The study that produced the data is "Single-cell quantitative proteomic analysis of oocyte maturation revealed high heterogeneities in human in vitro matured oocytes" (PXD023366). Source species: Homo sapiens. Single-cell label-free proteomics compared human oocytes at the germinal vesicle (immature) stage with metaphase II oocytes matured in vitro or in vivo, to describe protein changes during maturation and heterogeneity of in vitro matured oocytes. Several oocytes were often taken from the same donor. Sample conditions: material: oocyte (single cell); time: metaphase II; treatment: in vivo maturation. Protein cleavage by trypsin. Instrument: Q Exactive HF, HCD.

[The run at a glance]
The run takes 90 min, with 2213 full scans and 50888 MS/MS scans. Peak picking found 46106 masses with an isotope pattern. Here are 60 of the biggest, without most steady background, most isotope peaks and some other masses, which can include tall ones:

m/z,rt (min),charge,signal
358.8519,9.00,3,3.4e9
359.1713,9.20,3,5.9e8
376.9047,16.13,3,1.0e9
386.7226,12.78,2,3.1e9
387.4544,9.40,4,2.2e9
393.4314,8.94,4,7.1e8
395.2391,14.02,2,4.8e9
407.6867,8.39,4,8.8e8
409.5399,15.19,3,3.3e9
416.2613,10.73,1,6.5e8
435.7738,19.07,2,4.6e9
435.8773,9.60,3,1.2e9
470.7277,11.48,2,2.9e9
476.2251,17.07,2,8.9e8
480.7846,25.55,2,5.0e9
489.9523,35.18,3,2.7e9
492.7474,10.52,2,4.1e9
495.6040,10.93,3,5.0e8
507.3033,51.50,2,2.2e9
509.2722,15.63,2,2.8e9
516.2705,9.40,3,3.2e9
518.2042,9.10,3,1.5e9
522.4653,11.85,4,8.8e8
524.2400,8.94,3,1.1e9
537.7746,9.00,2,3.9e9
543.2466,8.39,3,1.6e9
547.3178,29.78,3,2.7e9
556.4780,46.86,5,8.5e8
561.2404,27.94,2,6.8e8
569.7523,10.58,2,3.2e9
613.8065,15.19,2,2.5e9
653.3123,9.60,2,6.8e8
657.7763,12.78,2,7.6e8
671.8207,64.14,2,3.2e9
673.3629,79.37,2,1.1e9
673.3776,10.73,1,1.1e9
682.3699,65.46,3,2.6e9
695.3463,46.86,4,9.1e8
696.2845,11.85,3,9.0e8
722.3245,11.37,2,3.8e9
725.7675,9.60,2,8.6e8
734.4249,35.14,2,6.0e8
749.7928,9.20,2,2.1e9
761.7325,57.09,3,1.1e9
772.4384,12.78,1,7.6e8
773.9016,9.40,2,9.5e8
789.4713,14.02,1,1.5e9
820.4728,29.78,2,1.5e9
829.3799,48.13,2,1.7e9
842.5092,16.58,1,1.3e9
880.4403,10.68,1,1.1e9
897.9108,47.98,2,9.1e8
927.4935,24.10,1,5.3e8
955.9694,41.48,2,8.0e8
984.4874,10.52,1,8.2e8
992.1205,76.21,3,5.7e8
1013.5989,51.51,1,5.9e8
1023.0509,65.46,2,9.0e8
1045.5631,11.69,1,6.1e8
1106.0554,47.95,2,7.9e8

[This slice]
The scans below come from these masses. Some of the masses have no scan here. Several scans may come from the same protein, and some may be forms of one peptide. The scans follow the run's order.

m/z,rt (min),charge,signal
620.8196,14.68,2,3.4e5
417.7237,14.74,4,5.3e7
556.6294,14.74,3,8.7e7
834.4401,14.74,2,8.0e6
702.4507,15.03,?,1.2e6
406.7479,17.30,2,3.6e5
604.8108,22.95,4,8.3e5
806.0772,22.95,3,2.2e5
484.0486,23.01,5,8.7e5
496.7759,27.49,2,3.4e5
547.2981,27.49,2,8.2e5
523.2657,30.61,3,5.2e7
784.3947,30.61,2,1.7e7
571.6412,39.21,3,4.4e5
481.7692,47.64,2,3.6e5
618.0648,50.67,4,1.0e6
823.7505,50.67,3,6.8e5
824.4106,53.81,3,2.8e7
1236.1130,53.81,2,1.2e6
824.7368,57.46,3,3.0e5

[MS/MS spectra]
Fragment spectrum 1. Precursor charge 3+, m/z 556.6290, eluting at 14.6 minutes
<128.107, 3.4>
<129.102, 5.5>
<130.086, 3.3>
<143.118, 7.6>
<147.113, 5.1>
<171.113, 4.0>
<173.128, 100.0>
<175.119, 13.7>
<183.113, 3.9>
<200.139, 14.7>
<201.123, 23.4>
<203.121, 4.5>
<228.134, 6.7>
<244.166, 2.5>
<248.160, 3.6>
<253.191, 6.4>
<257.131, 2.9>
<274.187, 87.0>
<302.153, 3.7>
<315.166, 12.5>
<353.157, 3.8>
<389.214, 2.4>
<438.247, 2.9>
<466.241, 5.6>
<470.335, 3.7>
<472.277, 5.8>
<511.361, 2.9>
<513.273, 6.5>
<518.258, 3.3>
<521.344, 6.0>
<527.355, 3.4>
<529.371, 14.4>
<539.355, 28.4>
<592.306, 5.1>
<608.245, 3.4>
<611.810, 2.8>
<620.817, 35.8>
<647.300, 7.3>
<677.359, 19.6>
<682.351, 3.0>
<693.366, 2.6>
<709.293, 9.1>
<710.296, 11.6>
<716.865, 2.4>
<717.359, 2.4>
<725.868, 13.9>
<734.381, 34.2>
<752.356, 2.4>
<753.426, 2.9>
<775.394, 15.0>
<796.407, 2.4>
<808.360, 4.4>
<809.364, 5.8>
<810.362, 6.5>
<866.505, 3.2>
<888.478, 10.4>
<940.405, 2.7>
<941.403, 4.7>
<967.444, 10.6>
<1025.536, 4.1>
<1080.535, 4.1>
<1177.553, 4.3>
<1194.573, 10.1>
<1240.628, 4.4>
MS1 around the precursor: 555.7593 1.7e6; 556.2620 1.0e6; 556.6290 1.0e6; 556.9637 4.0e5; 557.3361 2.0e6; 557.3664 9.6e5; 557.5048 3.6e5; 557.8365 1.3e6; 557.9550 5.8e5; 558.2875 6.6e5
Fragment assignments:
175.119 y1
274.187 y2
389.214 y3
518.258 y4
647.300 y5
775.394 y6
888.478 y7
1025.536 y8
513.273 y8(2+)
592.306 y10(2+)
1240.628 y11
620.817 y11(2+)
677.359 y12(2+)
734.381 y13(2+)
201.123 b2
315.166 b3
611.810 y11-H2O(2+)
725.868 y13-NH3(2+)
183.113 b2-H2O
173.128 a2
143.118 int(LG-CO)
171.113 int(LG)
200.139 int(LN-CO)
228.134 int(LN)
353.157 int(GGTH)
Leading candidate: SLNLGGTHLKEEDVR 0.99
Source protein: NACHT, LRR and PYD domains-containing protein 5 (NLRP5, P59047)

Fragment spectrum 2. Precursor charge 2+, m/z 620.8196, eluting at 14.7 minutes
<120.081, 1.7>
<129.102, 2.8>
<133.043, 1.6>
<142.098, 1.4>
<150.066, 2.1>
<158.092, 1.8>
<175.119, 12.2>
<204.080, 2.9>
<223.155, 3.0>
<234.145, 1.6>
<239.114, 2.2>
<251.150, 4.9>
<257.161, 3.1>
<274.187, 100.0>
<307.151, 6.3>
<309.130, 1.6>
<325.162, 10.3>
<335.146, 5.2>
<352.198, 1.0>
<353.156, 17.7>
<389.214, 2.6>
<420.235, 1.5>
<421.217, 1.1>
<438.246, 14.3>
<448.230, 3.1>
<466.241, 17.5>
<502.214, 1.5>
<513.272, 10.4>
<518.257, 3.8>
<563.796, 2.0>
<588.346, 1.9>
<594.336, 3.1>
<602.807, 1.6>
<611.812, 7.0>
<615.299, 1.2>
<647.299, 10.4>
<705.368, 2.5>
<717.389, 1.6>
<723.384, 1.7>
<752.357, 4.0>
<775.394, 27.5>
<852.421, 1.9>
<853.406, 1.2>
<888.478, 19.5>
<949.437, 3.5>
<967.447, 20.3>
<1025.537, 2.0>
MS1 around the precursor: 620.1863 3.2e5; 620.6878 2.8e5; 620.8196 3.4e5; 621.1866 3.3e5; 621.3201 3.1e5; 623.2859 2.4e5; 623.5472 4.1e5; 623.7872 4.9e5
Compared with scan 1, the neutral mass is about 427.24 Da lighter. The peaks in common include scan 1's y2, y3, y4, y5, y6, y7, y8 and y8(2+).
Fragment assignments:
175.119 y1
274.187 y2
389.214 y3
518.257 y4
647.299 y5
775.394 y6
888.478 y7
1025.537 y8
513.272 y8(2+)
563.796 y9(2+)
353.156 b4
466.241 b5
594.336 b6
723.384 b7
852.421 b8
967.447 b9
158.092 y1-NH3
257.161 y2-NH3
335.146 b4-H2O
448.230 b5-H2O
705.368 b7-H2O
949.437 b9-H2O
325.162 a4
438.246 a5
611.812 p-H2O(2+)
223.155 int(HL-CO)
239.114 int(TH)
251.150 int(HL)
352.198 int(THL)
502.214 int(KEED)
Leading candidate: GGTHLKEEDVR 0.99
Source protein: NACHT, LRR and PYD domains-containing protein 5 (NLRP5, P59047)

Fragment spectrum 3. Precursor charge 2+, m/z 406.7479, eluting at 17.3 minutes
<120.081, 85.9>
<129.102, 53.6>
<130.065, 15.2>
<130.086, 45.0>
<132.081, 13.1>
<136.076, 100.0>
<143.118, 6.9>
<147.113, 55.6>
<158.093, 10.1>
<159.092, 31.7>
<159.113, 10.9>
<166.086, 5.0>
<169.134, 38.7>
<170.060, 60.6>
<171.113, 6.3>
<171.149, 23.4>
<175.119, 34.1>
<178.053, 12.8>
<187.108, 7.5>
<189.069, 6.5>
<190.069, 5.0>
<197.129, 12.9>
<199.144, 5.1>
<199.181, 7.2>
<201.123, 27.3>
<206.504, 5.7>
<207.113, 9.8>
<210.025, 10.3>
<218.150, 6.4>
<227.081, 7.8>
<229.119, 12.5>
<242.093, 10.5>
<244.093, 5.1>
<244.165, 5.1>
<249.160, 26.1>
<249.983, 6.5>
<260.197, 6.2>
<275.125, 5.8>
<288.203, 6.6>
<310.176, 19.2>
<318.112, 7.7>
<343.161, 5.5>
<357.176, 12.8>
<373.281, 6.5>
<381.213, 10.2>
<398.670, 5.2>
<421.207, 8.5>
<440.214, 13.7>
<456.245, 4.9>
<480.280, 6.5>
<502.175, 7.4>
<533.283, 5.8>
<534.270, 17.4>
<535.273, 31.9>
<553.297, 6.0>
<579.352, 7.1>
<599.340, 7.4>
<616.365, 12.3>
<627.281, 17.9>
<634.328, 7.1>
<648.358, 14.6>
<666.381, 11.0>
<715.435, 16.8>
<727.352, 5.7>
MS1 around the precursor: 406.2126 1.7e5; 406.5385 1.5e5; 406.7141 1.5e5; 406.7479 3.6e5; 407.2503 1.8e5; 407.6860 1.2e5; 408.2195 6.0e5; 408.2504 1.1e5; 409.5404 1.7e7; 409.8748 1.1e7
Fragment assignments:
147.113 y1
260.197 y2
373.281 y3
616.365 y5
715.435 y6
197.129 b2
440.214 b4
553.297 b5
666.381 b6
129.102 y1-H2O
130.086 y1-NH3
599.340 y5-NH3
169.134 a2
343.161 int(VQD)
357.176 int(QDL)
456.245 int(VQDL)
Leading candidate: PVQDLIK 0.65

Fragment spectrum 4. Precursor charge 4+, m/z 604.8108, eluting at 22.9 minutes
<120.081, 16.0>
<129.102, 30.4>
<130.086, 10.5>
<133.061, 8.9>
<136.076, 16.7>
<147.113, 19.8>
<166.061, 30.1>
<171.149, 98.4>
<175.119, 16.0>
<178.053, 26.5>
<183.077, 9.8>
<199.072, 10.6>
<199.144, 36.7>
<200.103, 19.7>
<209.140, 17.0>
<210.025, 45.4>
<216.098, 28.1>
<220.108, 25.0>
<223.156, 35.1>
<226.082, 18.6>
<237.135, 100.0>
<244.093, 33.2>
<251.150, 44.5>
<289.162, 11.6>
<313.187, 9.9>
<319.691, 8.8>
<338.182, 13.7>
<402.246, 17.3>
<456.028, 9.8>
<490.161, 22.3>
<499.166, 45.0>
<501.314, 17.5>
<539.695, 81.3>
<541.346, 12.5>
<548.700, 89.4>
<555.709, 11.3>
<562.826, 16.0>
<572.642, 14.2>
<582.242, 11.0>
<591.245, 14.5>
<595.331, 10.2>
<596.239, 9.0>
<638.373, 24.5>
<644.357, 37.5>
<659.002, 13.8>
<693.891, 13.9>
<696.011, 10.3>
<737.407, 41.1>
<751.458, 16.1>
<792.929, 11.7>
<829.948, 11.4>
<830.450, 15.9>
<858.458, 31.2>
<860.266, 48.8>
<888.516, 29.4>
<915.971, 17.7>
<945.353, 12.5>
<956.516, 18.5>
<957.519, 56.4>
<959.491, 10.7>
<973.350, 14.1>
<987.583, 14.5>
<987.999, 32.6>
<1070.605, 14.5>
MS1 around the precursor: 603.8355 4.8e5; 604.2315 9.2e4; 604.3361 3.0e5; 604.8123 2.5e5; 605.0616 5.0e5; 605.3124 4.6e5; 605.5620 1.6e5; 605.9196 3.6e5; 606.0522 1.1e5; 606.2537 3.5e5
Fragment assignments:
175.119 y1
289.162 y3
402.246 y4
501.314 y5
638.373 y6
319.691 y6(2+)
751.458 y7
888.516 y8
987.583 y9
562.826 y10(2+)
644.357 y11(2+)
693.891 y12(2+)
737.407 y13(2+)
829.948 y15(2+)
858.458 y16(2+)
572.642 y16(3+)
915.971 y17(2+)
959.491 y18(2+)
987.999 y19(2+)
659.002 y19(3+)
199.144 b2
313.187 b3
792.929 y14-NH3(2+)
171.149 a2
136.076 Imm-Y
830.450 y15(2+) M+1
Leading candidate: VVNEGSDGGQSVYHVHLHVLGGR 0.99
Source protein: Adenosine 5'-monophosphoramidase HINT1 (HINT1, P49773)

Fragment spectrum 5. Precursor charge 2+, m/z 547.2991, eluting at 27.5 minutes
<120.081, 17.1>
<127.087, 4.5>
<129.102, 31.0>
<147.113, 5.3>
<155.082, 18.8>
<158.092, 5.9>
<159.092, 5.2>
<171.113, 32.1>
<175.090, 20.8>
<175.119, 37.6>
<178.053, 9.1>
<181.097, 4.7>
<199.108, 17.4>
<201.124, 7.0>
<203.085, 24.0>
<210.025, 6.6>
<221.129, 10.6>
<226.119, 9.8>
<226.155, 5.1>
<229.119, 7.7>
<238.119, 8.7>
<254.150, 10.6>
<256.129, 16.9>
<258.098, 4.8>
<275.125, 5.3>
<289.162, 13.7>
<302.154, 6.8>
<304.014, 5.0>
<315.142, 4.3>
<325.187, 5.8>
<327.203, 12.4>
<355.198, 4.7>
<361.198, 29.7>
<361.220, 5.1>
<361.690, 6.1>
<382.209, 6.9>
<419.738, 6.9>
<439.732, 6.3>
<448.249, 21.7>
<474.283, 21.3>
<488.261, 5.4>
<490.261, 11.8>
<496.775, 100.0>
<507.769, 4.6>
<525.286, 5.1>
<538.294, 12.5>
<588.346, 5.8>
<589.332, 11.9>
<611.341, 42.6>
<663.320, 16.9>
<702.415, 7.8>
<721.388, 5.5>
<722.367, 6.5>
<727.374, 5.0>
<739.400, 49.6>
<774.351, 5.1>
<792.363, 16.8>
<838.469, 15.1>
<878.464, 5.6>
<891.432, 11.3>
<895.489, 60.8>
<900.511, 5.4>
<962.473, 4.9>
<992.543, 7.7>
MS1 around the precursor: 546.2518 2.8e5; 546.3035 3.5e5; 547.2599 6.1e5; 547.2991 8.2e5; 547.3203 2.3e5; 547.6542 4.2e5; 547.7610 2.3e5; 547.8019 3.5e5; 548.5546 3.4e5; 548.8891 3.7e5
Fragment assignments:
175.119 y1
361.198 y2
474.283 y3
611.341 y4
739.400 y5
838.469 y6
419.738 y6(2+)
895.489 y7
448.249 y7(2+)
992.543 y8
496.775 y8(2+)
199.108 b2
256.129 b3
355.198 b4
158.092 y1-NH3
722.367 y5-NH3
361.690 y5-NH3(2+)
878.464 y7-NH3
439.732 y7-NH3(2+)
488.261 y8-NH3(2+)
181.097 b2-H2O
238.119 b3-H2O
171.113 a2
327.203 a4
538.294 p-H2O(2+)
127.087 int(PG-CO)
155.082 int(PG)
254.150 int(PGV)
382.209 int(PGVQ)
159.092 Imm-W
Leading candidate: TPGVQHLWR 0.99
Source protein: NACHT, LRR and PYD domains-containing protein 5 (NLRP5, P59047)

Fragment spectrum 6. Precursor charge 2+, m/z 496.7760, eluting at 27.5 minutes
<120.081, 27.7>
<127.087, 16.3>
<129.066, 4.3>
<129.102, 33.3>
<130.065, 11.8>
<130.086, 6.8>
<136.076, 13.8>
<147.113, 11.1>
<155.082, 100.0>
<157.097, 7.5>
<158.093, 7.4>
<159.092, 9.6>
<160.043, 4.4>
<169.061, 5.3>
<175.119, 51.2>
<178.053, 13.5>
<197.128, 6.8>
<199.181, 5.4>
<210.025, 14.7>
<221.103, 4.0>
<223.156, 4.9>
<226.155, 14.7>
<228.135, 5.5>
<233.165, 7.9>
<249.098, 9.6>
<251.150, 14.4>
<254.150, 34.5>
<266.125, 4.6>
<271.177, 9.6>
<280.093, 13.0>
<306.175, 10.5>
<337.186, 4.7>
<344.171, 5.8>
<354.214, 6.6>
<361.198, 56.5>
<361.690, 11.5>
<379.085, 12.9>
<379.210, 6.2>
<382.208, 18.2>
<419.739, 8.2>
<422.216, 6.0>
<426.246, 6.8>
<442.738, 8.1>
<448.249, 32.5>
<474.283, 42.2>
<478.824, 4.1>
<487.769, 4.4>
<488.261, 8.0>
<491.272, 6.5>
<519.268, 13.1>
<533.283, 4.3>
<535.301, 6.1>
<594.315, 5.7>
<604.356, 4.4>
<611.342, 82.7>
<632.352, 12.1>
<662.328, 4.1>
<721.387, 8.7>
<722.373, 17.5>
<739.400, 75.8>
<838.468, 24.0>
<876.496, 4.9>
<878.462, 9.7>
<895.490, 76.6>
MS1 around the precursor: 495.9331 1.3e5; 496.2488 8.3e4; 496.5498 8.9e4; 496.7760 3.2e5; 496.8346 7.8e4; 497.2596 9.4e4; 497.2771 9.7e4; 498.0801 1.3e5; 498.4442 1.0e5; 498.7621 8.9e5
Relative to scan 5, the neutral mass is about 101.05 Da lighter. The two peak together, so the shorter may have broken off the longer in the ion source. The peaks in common include scan 5's y2, y3, y4, y5, y6, y6(2+), y7 and y7(2+). Shifted by that mass: that scan's b3 to 155.082 (b2 here), b4 to 254.150 (b3 here).
Fragment assignments:
175.119 y1
361.198 y2
474.283 y3
611.342 y4
306.175 y4(2+)
739.400 y5
838.468 y6
419.739 y6(2+)
895.490 y7
448.249 y7(2+)
155.082 b2
254.150 b3
382.208 b4
519.268 b5
632.352 b6
158.093 y1-NH3
344.171 y2-NH3
594.315 y4-NH3
722.373 y5-NH3
361.690 y5-NH3(2+)
878.462 y7-NH3
127.087 a2
226.155 a3
354.214 a4
491.272 a5
604.356 a6
487.769 p-H2O(2+)
488.261 p-NH3(2+)
129.102 int(GV-CO)
157.097 int(GV)
223.156 int(HL-CO)
228.135 int(VQ)
251.150 int(HL)
266.125 int(QH)
379.210 int(QHL)
422.216 int(GVQH)
159.092 Imm-W
Leading candidate: PGVQHLWR 0.99
Source protein: NACHT, LRR and PYD domains-containing protein 5 (NLRP5, P59047)

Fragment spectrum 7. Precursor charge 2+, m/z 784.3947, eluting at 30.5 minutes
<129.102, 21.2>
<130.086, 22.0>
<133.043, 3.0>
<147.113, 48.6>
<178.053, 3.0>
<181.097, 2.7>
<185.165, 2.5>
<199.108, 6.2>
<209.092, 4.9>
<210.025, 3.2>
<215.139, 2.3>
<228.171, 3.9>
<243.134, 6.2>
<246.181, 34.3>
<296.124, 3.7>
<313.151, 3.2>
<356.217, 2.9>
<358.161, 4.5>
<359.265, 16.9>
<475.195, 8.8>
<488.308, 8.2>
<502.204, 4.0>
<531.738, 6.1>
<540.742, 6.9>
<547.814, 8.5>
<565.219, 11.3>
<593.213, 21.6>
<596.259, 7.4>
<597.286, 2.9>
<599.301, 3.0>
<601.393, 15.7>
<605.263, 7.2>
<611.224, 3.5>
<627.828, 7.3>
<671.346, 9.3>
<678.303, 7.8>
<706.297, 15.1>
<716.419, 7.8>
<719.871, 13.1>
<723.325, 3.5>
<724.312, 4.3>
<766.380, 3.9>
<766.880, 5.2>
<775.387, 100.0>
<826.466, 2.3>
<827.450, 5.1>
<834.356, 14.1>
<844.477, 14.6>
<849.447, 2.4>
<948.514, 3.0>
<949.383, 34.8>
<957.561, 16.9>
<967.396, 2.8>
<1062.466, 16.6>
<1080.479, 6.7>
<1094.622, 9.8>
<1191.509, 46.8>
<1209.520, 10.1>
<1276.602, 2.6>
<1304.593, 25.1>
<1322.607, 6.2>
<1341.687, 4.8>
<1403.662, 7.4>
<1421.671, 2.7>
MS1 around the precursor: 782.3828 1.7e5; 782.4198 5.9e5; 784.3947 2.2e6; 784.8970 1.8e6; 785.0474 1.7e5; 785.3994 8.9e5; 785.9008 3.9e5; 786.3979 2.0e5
Fragment assignments:
147.113 y1
246.181 y2
359.265 y3
488.308 y4
601.393 y5
716.419 y6
844.477 y7
957.561 y8
1094.622 y9
547.814 y9(2+)
627.828 y10(2+)
1341.687 y11
671.346 y11(2+)
719.871 y12(2+)
611.224 b5
724.312 b6
967.396 b8
1080.479 b9
540.742 b9(2+)
1209.520 b10
605.263 b10(2+)
1322.607 b11
1421.671 b12
129.102 y1-H2O
130.086 y1-NH3
228.171 y2-H2O
826.466 y7-H2O
827.450 y7-NH3
209.092 b2-H2O
296.124 b3-H2O
593.213 b5-H2O
706.297 b6-H2O
834.356 b7-H2O
949.383 b8-H2O
475.195 b8-H2O(2+)
1062.466 b9-H2O
531.738 b9-H2O(2+)
1191.509 b10-H2O
596.259 b10-H2O(2+)
1304.593 b11-H2O
1403.662 b12-H2O
199.108 a2
775.387 p-H2O(2+)
215.139 int(LE-CO)
243.134 int(LE)
356.217 int(LEL)
358.161 int(DLE)
723.325 int(PSC[Carbamidomethyl]HLQ)
133.043 Imm-C(cam)
Leading candidate: EPSC[Carbamidomethyl]HLQDLELVK 0.99
Source protein: NACHT, LRR and PYD domains-containing protein 5 (NLRP5, P59047)

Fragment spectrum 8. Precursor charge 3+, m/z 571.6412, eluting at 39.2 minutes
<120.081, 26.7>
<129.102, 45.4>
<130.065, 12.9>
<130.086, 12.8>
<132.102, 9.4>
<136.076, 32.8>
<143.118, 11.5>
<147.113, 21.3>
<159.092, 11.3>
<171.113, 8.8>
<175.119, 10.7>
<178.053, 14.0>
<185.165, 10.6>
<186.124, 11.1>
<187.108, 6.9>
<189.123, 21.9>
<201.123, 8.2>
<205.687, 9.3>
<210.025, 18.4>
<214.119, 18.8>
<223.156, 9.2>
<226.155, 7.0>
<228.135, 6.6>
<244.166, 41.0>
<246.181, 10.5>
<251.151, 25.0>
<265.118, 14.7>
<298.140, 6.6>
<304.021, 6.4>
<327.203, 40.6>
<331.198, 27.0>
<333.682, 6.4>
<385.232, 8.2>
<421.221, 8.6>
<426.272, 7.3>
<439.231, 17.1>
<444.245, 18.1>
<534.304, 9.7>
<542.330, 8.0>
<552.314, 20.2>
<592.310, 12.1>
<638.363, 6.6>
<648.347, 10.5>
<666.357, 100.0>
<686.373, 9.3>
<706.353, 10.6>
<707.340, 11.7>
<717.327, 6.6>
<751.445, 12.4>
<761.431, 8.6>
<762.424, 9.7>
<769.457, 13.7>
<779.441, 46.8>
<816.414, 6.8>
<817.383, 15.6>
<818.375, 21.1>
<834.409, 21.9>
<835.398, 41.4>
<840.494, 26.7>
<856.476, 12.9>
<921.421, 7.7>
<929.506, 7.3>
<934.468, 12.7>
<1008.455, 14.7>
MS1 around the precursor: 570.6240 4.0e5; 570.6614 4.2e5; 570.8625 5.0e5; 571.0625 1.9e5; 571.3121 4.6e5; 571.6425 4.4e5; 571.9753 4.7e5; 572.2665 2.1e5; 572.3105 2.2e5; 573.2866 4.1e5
Fragment assignments:
147.113 y1
244.166 y2
331.198 y3
592.310 y5
707.340 y6
835.398 y7
934.468 y8
251.151 b2
439.231 b4
552.314 b5
666.357 b6
333.682 b6(2+)
779.441 b7
129.102 y1-H2O
130.086 y1-NH3
226.155 y2-H2O
817.383 y7-H2O
818.375 y7-NH3
421.221 b4-H2O
534.304 b5-H2O
648.347 b6-H2O
761.431 b7-H2O
223.156 a2
638.363 a6
751.445 a7
201.123 int(SL)
228.135 int(LN)
327.203 int(NLV)
120.081 Imm-F
Leading candidate: HLTSLNLVQN[Deamidated]NFSPK 0.90 or HLTSLNLVQ[Deamidated]NNFSPK 0.05
Source protein: NACHT, LRR and PYD domains-containing protein 5 (NLRP5, P59047)

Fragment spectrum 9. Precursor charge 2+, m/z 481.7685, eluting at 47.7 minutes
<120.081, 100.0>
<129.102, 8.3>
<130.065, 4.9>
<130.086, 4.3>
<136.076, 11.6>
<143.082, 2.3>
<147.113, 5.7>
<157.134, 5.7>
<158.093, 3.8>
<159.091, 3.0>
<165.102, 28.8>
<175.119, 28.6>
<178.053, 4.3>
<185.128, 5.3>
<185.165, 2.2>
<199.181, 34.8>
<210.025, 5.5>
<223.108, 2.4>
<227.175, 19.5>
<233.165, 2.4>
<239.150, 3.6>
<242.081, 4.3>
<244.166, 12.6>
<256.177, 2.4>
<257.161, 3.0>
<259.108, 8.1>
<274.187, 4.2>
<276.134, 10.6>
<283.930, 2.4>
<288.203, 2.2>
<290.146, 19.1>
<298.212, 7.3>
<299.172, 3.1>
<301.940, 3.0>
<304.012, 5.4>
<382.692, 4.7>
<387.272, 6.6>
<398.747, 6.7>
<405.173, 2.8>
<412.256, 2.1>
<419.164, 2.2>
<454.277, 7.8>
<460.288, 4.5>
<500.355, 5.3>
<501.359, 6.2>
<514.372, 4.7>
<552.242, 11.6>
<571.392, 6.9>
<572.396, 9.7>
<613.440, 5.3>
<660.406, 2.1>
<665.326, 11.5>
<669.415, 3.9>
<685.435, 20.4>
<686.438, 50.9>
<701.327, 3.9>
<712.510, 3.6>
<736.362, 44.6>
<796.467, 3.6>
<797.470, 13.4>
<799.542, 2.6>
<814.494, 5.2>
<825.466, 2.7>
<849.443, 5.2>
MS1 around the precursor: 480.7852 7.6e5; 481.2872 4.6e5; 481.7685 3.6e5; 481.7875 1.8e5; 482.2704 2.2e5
Fragment assignments:
175.119 y1
290.146 y2
405.173 y3
552.242 y4
665.326 y5
736.362 y6
849.443 y7
227.175 b2
298.212 b3
158.093 y1-NH3
199.181 a2
157.134 int(LA-CO)
185.128 int(LA)
120.081 Imm-F
Leading candidate: LLALFDDR 0.99
Source protein: ATP-dependent RNA helicase DHX58 (DHX58, Q96C10)
Another precursor seems to contribute: FQNALLVR/2 at m/z 480.78, with y2 274.187, b2 276.134, y3 387.272, y4 500.355, y5 571.392, y6 685.435

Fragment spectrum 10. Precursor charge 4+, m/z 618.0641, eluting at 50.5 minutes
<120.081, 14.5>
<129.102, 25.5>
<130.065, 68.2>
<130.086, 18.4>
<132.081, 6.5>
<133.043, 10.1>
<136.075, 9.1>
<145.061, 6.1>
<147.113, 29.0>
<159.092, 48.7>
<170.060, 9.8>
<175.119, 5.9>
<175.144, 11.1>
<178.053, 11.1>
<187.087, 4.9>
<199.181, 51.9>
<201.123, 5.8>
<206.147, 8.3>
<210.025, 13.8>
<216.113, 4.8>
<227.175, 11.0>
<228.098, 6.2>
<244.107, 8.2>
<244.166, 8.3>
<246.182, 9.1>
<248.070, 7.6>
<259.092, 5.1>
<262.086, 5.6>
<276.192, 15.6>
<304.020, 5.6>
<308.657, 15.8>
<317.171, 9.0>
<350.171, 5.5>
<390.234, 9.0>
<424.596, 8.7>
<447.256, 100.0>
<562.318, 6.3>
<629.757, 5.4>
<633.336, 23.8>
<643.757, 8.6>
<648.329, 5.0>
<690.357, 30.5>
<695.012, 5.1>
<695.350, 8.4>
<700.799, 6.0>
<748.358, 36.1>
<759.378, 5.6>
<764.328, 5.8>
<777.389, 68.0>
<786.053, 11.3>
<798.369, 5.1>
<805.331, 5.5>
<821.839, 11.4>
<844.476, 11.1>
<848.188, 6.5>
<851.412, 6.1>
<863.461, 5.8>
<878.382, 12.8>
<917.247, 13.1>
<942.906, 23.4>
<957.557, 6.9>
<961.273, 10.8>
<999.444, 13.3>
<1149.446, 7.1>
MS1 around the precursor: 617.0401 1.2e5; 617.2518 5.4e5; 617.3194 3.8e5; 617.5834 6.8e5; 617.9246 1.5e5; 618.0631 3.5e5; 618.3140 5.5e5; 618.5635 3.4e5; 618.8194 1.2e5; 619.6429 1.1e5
Compared with scan 7, the neutral mass is about 901.45 Da heavier. Recurring here: that scan's y1, y2, y7 and y8.
Fragment assignments:
147.113 y1
246.182 y2
844.476 y7
957.557 y8
695.012 y17(3+)
748.358 y18(3+)
786.053 y19(3+)
227.175 b2
129.102 y1-H2O
130.086 y1-NH3
199.181 a2
133.043 Imm-C(cam)
695.350 y17(3+) M+1
Leading candidate: LLC[Carbamidomethyl]EVMREPSC[Carbamidomethyl]HLQDLELVK 0.90
Source protein: NACHT, LRR and PYD domains-containing protein 5 (NLRP5, P59047)

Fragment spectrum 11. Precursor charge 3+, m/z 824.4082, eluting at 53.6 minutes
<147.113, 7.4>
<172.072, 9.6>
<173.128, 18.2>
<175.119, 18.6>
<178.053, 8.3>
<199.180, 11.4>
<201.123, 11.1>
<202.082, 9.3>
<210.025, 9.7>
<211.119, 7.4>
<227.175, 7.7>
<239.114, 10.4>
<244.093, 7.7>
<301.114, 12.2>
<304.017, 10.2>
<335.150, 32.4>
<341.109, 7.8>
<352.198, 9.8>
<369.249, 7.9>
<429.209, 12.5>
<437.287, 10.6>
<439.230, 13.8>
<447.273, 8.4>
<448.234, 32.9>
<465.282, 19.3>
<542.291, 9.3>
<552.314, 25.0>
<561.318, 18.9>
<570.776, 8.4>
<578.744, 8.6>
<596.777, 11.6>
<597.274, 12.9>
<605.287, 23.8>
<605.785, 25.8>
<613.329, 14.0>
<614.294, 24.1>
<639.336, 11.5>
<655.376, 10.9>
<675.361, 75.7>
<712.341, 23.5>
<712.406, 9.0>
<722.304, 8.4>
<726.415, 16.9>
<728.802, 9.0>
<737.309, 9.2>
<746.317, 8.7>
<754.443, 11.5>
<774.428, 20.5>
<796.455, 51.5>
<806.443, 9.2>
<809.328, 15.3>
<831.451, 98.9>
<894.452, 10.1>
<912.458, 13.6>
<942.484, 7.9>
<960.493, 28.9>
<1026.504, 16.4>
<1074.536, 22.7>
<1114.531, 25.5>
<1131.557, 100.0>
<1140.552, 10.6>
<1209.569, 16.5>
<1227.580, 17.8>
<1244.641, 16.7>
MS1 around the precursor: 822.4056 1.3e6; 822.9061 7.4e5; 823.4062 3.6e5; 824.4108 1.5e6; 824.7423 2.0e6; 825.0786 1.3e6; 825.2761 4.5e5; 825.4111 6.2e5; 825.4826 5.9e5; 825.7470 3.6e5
Fragment assignments:
175.119 y1
335.150 y2
448.234 y3
561.318 y4
675.361 y5
774.428 y6
831.451 y7
960.493 y8
1074.536 y9
1131.557 y10
1244.641 y11
201.123 b2
439.230 b4
552.314 b5
712.341 b6
912.458 b8
1026.504 b9
1140.552 b10
570.776 b10(2+)
1227.580 b11
614.294 b11(2+)
942.484 y8-H2O
1114.531 y10-NH3
894.452 b8-H2O
1209.569 b11-H2O
605.287 b11-H2O(2+)
605.785 b11-NH3(2+)
173.128 a2
172.072 int(GN)
199.180 int(LL-CO)
202.082 int(SN)
211.119 int(TH-CO)
227.175 int(LL)
239.114 int(TH)
244.093 int(NE)
301.114 int(GNE)
352.198 int(LTH)
429.209 int(LSNN)
465.282 int(LTHL)
Leading candidate: SLTHLC[Carbamidomethyl]LSNNSLGNEGVNLLC[Carbamidomethyl]R 0.99
Source protein: NACHT, LRR and PYD domains-containing protein 5 (NLRP5, P59047)

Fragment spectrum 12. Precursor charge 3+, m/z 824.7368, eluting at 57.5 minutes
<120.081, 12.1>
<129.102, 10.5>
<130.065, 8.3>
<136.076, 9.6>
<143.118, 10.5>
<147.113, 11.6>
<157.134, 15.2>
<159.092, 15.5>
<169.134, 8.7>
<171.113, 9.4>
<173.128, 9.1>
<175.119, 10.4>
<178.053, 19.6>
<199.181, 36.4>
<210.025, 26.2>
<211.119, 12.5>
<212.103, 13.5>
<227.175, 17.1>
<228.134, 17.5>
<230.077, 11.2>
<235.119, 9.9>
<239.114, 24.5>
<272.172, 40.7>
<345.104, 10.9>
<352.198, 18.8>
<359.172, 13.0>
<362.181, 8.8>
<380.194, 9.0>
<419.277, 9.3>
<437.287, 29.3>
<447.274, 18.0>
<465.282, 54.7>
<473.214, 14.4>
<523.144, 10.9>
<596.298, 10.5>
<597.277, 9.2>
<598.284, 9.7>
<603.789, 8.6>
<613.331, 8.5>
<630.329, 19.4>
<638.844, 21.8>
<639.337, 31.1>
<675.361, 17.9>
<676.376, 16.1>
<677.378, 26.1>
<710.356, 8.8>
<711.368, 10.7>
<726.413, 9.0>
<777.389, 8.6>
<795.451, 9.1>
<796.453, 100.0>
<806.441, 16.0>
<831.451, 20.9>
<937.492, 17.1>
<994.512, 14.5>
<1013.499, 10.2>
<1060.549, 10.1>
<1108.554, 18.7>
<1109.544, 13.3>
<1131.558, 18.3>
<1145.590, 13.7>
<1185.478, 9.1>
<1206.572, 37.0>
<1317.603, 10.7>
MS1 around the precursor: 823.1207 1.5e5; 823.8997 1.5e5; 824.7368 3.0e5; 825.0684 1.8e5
Fragment assignments:
175.119 y1
675.361 y5
831.451 y7
1131.558 y10
173.128 a2
Leading candidate: SLTHLC[Carbamidomethyl]LSNN[Deamidated]SLGNEGVNLLC[Carbamidomethyl]R 0.35 or SLTHLC[Carbamidomethyl]LSN[Deamidated]NSLGNEGVNLLC[Carbamidomethyl]R 0.20
Source protein: NACHT, LRR and PYD domains-containing protein 5 (NLRP5, P59047), if the peptide is right

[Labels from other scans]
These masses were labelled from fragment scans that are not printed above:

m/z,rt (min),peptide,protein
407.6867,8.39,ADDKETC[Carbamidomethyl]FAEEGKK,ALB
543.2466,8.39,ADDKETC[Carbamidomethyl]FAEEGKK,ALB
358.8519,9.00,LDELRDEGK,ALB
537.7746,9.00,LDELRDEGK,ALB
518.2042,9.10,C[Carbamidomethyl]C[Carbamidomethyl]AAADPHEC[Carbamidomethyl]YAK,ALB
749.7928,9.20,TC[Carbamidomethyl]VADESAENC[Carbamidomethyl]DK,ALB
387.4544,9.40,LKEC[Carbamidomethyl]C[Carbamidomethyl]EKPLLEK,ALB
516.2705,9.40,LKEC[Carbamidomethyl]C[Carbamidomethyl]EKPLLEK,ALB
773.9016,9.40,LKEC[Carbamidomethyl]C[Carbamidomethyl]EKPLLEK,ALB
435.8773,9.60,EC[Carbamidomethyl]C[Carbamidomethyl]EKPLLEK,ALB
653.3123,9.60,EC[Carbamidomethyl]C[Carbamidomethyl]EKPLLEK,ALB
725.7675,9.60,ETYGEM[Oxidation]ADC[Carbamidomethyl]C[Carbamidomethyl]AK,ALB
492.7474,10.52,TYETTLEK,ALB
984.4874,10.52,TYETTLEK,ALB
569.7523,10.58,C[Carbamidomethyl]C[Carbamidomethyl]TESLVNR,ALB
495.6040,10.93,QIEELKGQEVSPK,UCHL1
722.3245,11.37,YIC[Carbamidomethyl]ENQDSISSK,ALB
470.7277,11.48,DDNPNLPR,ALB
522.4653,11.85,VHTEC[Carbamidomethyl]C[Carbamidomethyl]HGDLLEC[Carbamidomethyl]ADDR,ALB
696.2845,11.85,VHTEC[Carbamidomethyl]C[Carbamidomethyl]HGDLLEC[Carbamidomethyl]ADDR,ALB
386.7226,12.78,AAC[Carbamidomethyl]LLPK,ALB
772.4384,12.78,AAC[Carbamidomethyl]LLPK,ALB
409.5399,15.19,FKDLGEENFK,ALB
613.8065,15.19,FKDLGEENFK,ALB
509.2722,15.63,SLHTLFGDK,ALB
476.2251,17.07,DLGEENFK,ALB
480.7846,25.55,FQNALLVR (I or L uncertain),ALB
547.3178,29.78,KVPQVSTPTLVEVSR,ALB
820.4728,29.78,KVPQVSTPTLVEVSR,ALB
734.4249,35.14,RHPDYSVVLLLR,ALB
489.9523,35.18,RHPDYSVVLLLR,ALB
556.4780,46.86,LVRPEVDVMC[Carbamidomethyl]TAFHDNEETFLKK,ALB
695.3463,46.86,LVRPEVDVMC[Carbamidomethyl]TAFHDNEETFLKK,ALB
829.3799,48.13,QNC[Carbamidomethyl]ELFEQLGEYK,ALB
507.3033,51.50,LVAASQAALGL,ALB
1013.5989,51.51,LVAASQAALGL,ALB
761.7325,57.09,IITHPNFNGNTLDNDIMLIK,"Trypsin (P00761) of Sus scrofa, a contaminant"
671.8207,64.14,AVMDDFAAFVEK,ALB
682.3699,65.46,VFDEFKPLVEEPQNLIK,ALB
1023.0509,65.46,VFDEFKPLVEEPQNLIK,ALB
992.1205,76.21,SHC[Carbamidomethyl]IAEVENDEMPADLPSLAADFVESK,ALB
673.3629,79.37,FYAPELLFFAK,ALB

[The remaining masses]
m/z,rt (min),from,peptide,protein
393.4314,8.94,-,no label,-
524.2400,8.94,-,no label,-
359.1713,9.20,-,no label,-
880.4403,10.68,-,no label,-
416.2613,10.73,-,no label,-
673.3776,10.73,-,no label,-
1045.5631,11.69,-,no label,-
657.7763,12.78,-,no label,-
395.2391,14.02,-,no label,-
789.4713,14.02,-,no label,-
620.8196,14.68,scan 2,GGTHLKEEDVR,NLRP5
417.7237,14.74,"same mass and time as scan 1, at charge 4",SLNLGGTHLKEEDVR,NLRP5
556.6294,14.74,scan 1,SLNLGGTHLKEEDVR,NLRP5
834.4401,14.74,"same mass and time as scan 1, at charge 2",SLNLGGTHLKEEDVR,NLRP5
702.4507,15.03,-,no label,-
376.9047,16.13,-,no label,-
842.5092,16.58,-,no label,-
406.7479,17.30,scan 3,PVQDLIK (uncertain),-
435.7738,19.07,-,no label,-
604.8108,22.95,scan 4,VVNEGSDGGQSVYHVHLHVLGGR,HINT1
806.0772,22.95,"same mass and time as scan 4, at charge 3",VVNEGSDGGQSVYHVHLHVLGGR,HINT1
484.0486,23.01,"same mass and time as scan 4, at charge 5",VVNEGSDGGQSVYHVHLHVLGGR,HINT1
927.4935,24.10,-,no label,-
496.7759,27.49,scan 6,PGVQHLWR,NLRP5
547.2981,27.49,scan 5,TPGVQHLWR,NLRP5
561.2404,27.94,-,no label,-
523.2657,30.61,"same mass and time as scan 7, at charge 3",EPSC[Carbamidomethyl]HLQDLELVK,NLRP5
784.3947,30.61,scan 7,EPSC[Carbamidomethyl]HLQDLELVK,NLRP5
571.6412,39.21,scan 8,HLTSLNLVQN[Deamidated]NFSPK (site uncertain),NLRP5
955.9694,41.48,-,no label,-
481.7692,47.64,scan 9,LLALFDDR,DHX58
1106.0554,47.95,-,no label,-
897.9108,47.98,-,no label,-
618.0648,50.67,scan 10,LLC[Carbamidomethyl]EVMREPSC[Carbamidomethyl]HLQDLELVK,NLRP5
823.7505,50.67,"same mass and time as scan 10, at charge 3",LLC[Carbamidomethyl]EVMREPSC[Carbamidomethyl]HLQDLELVK,NLRP5
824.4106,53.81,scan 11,SLTHLC[Carbamidomethyl]LSNNSLGNEGVNLLC[Carbamidomethyl]R,NLRP5
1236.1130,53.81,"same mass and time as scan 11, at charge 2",SLTHLC[Carbamidomethyl]LSNNSLGNEGVNLLC[Carbamidomethyl]R,NLRP5
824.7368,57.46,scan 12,SLTHLC[Carbamidomethyl]LSNN[Deamidated]SLGNEGVNLLC[Carbamidomethyl]R (only a guess),"NLRP5, if the peptide is right"

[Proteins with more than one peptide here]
- Scans 1, 2, 5, 6, 7, 8, 10 and 11: 8 peptides of NACHT, LRR and PYD domains-containing protein 5 (NLRP5, P59047). These scans cover residues 823-831, 841-855, 952-973, 1027-1046 and 1123-1137 of its 1200 residues. Scan 12 may belong here too.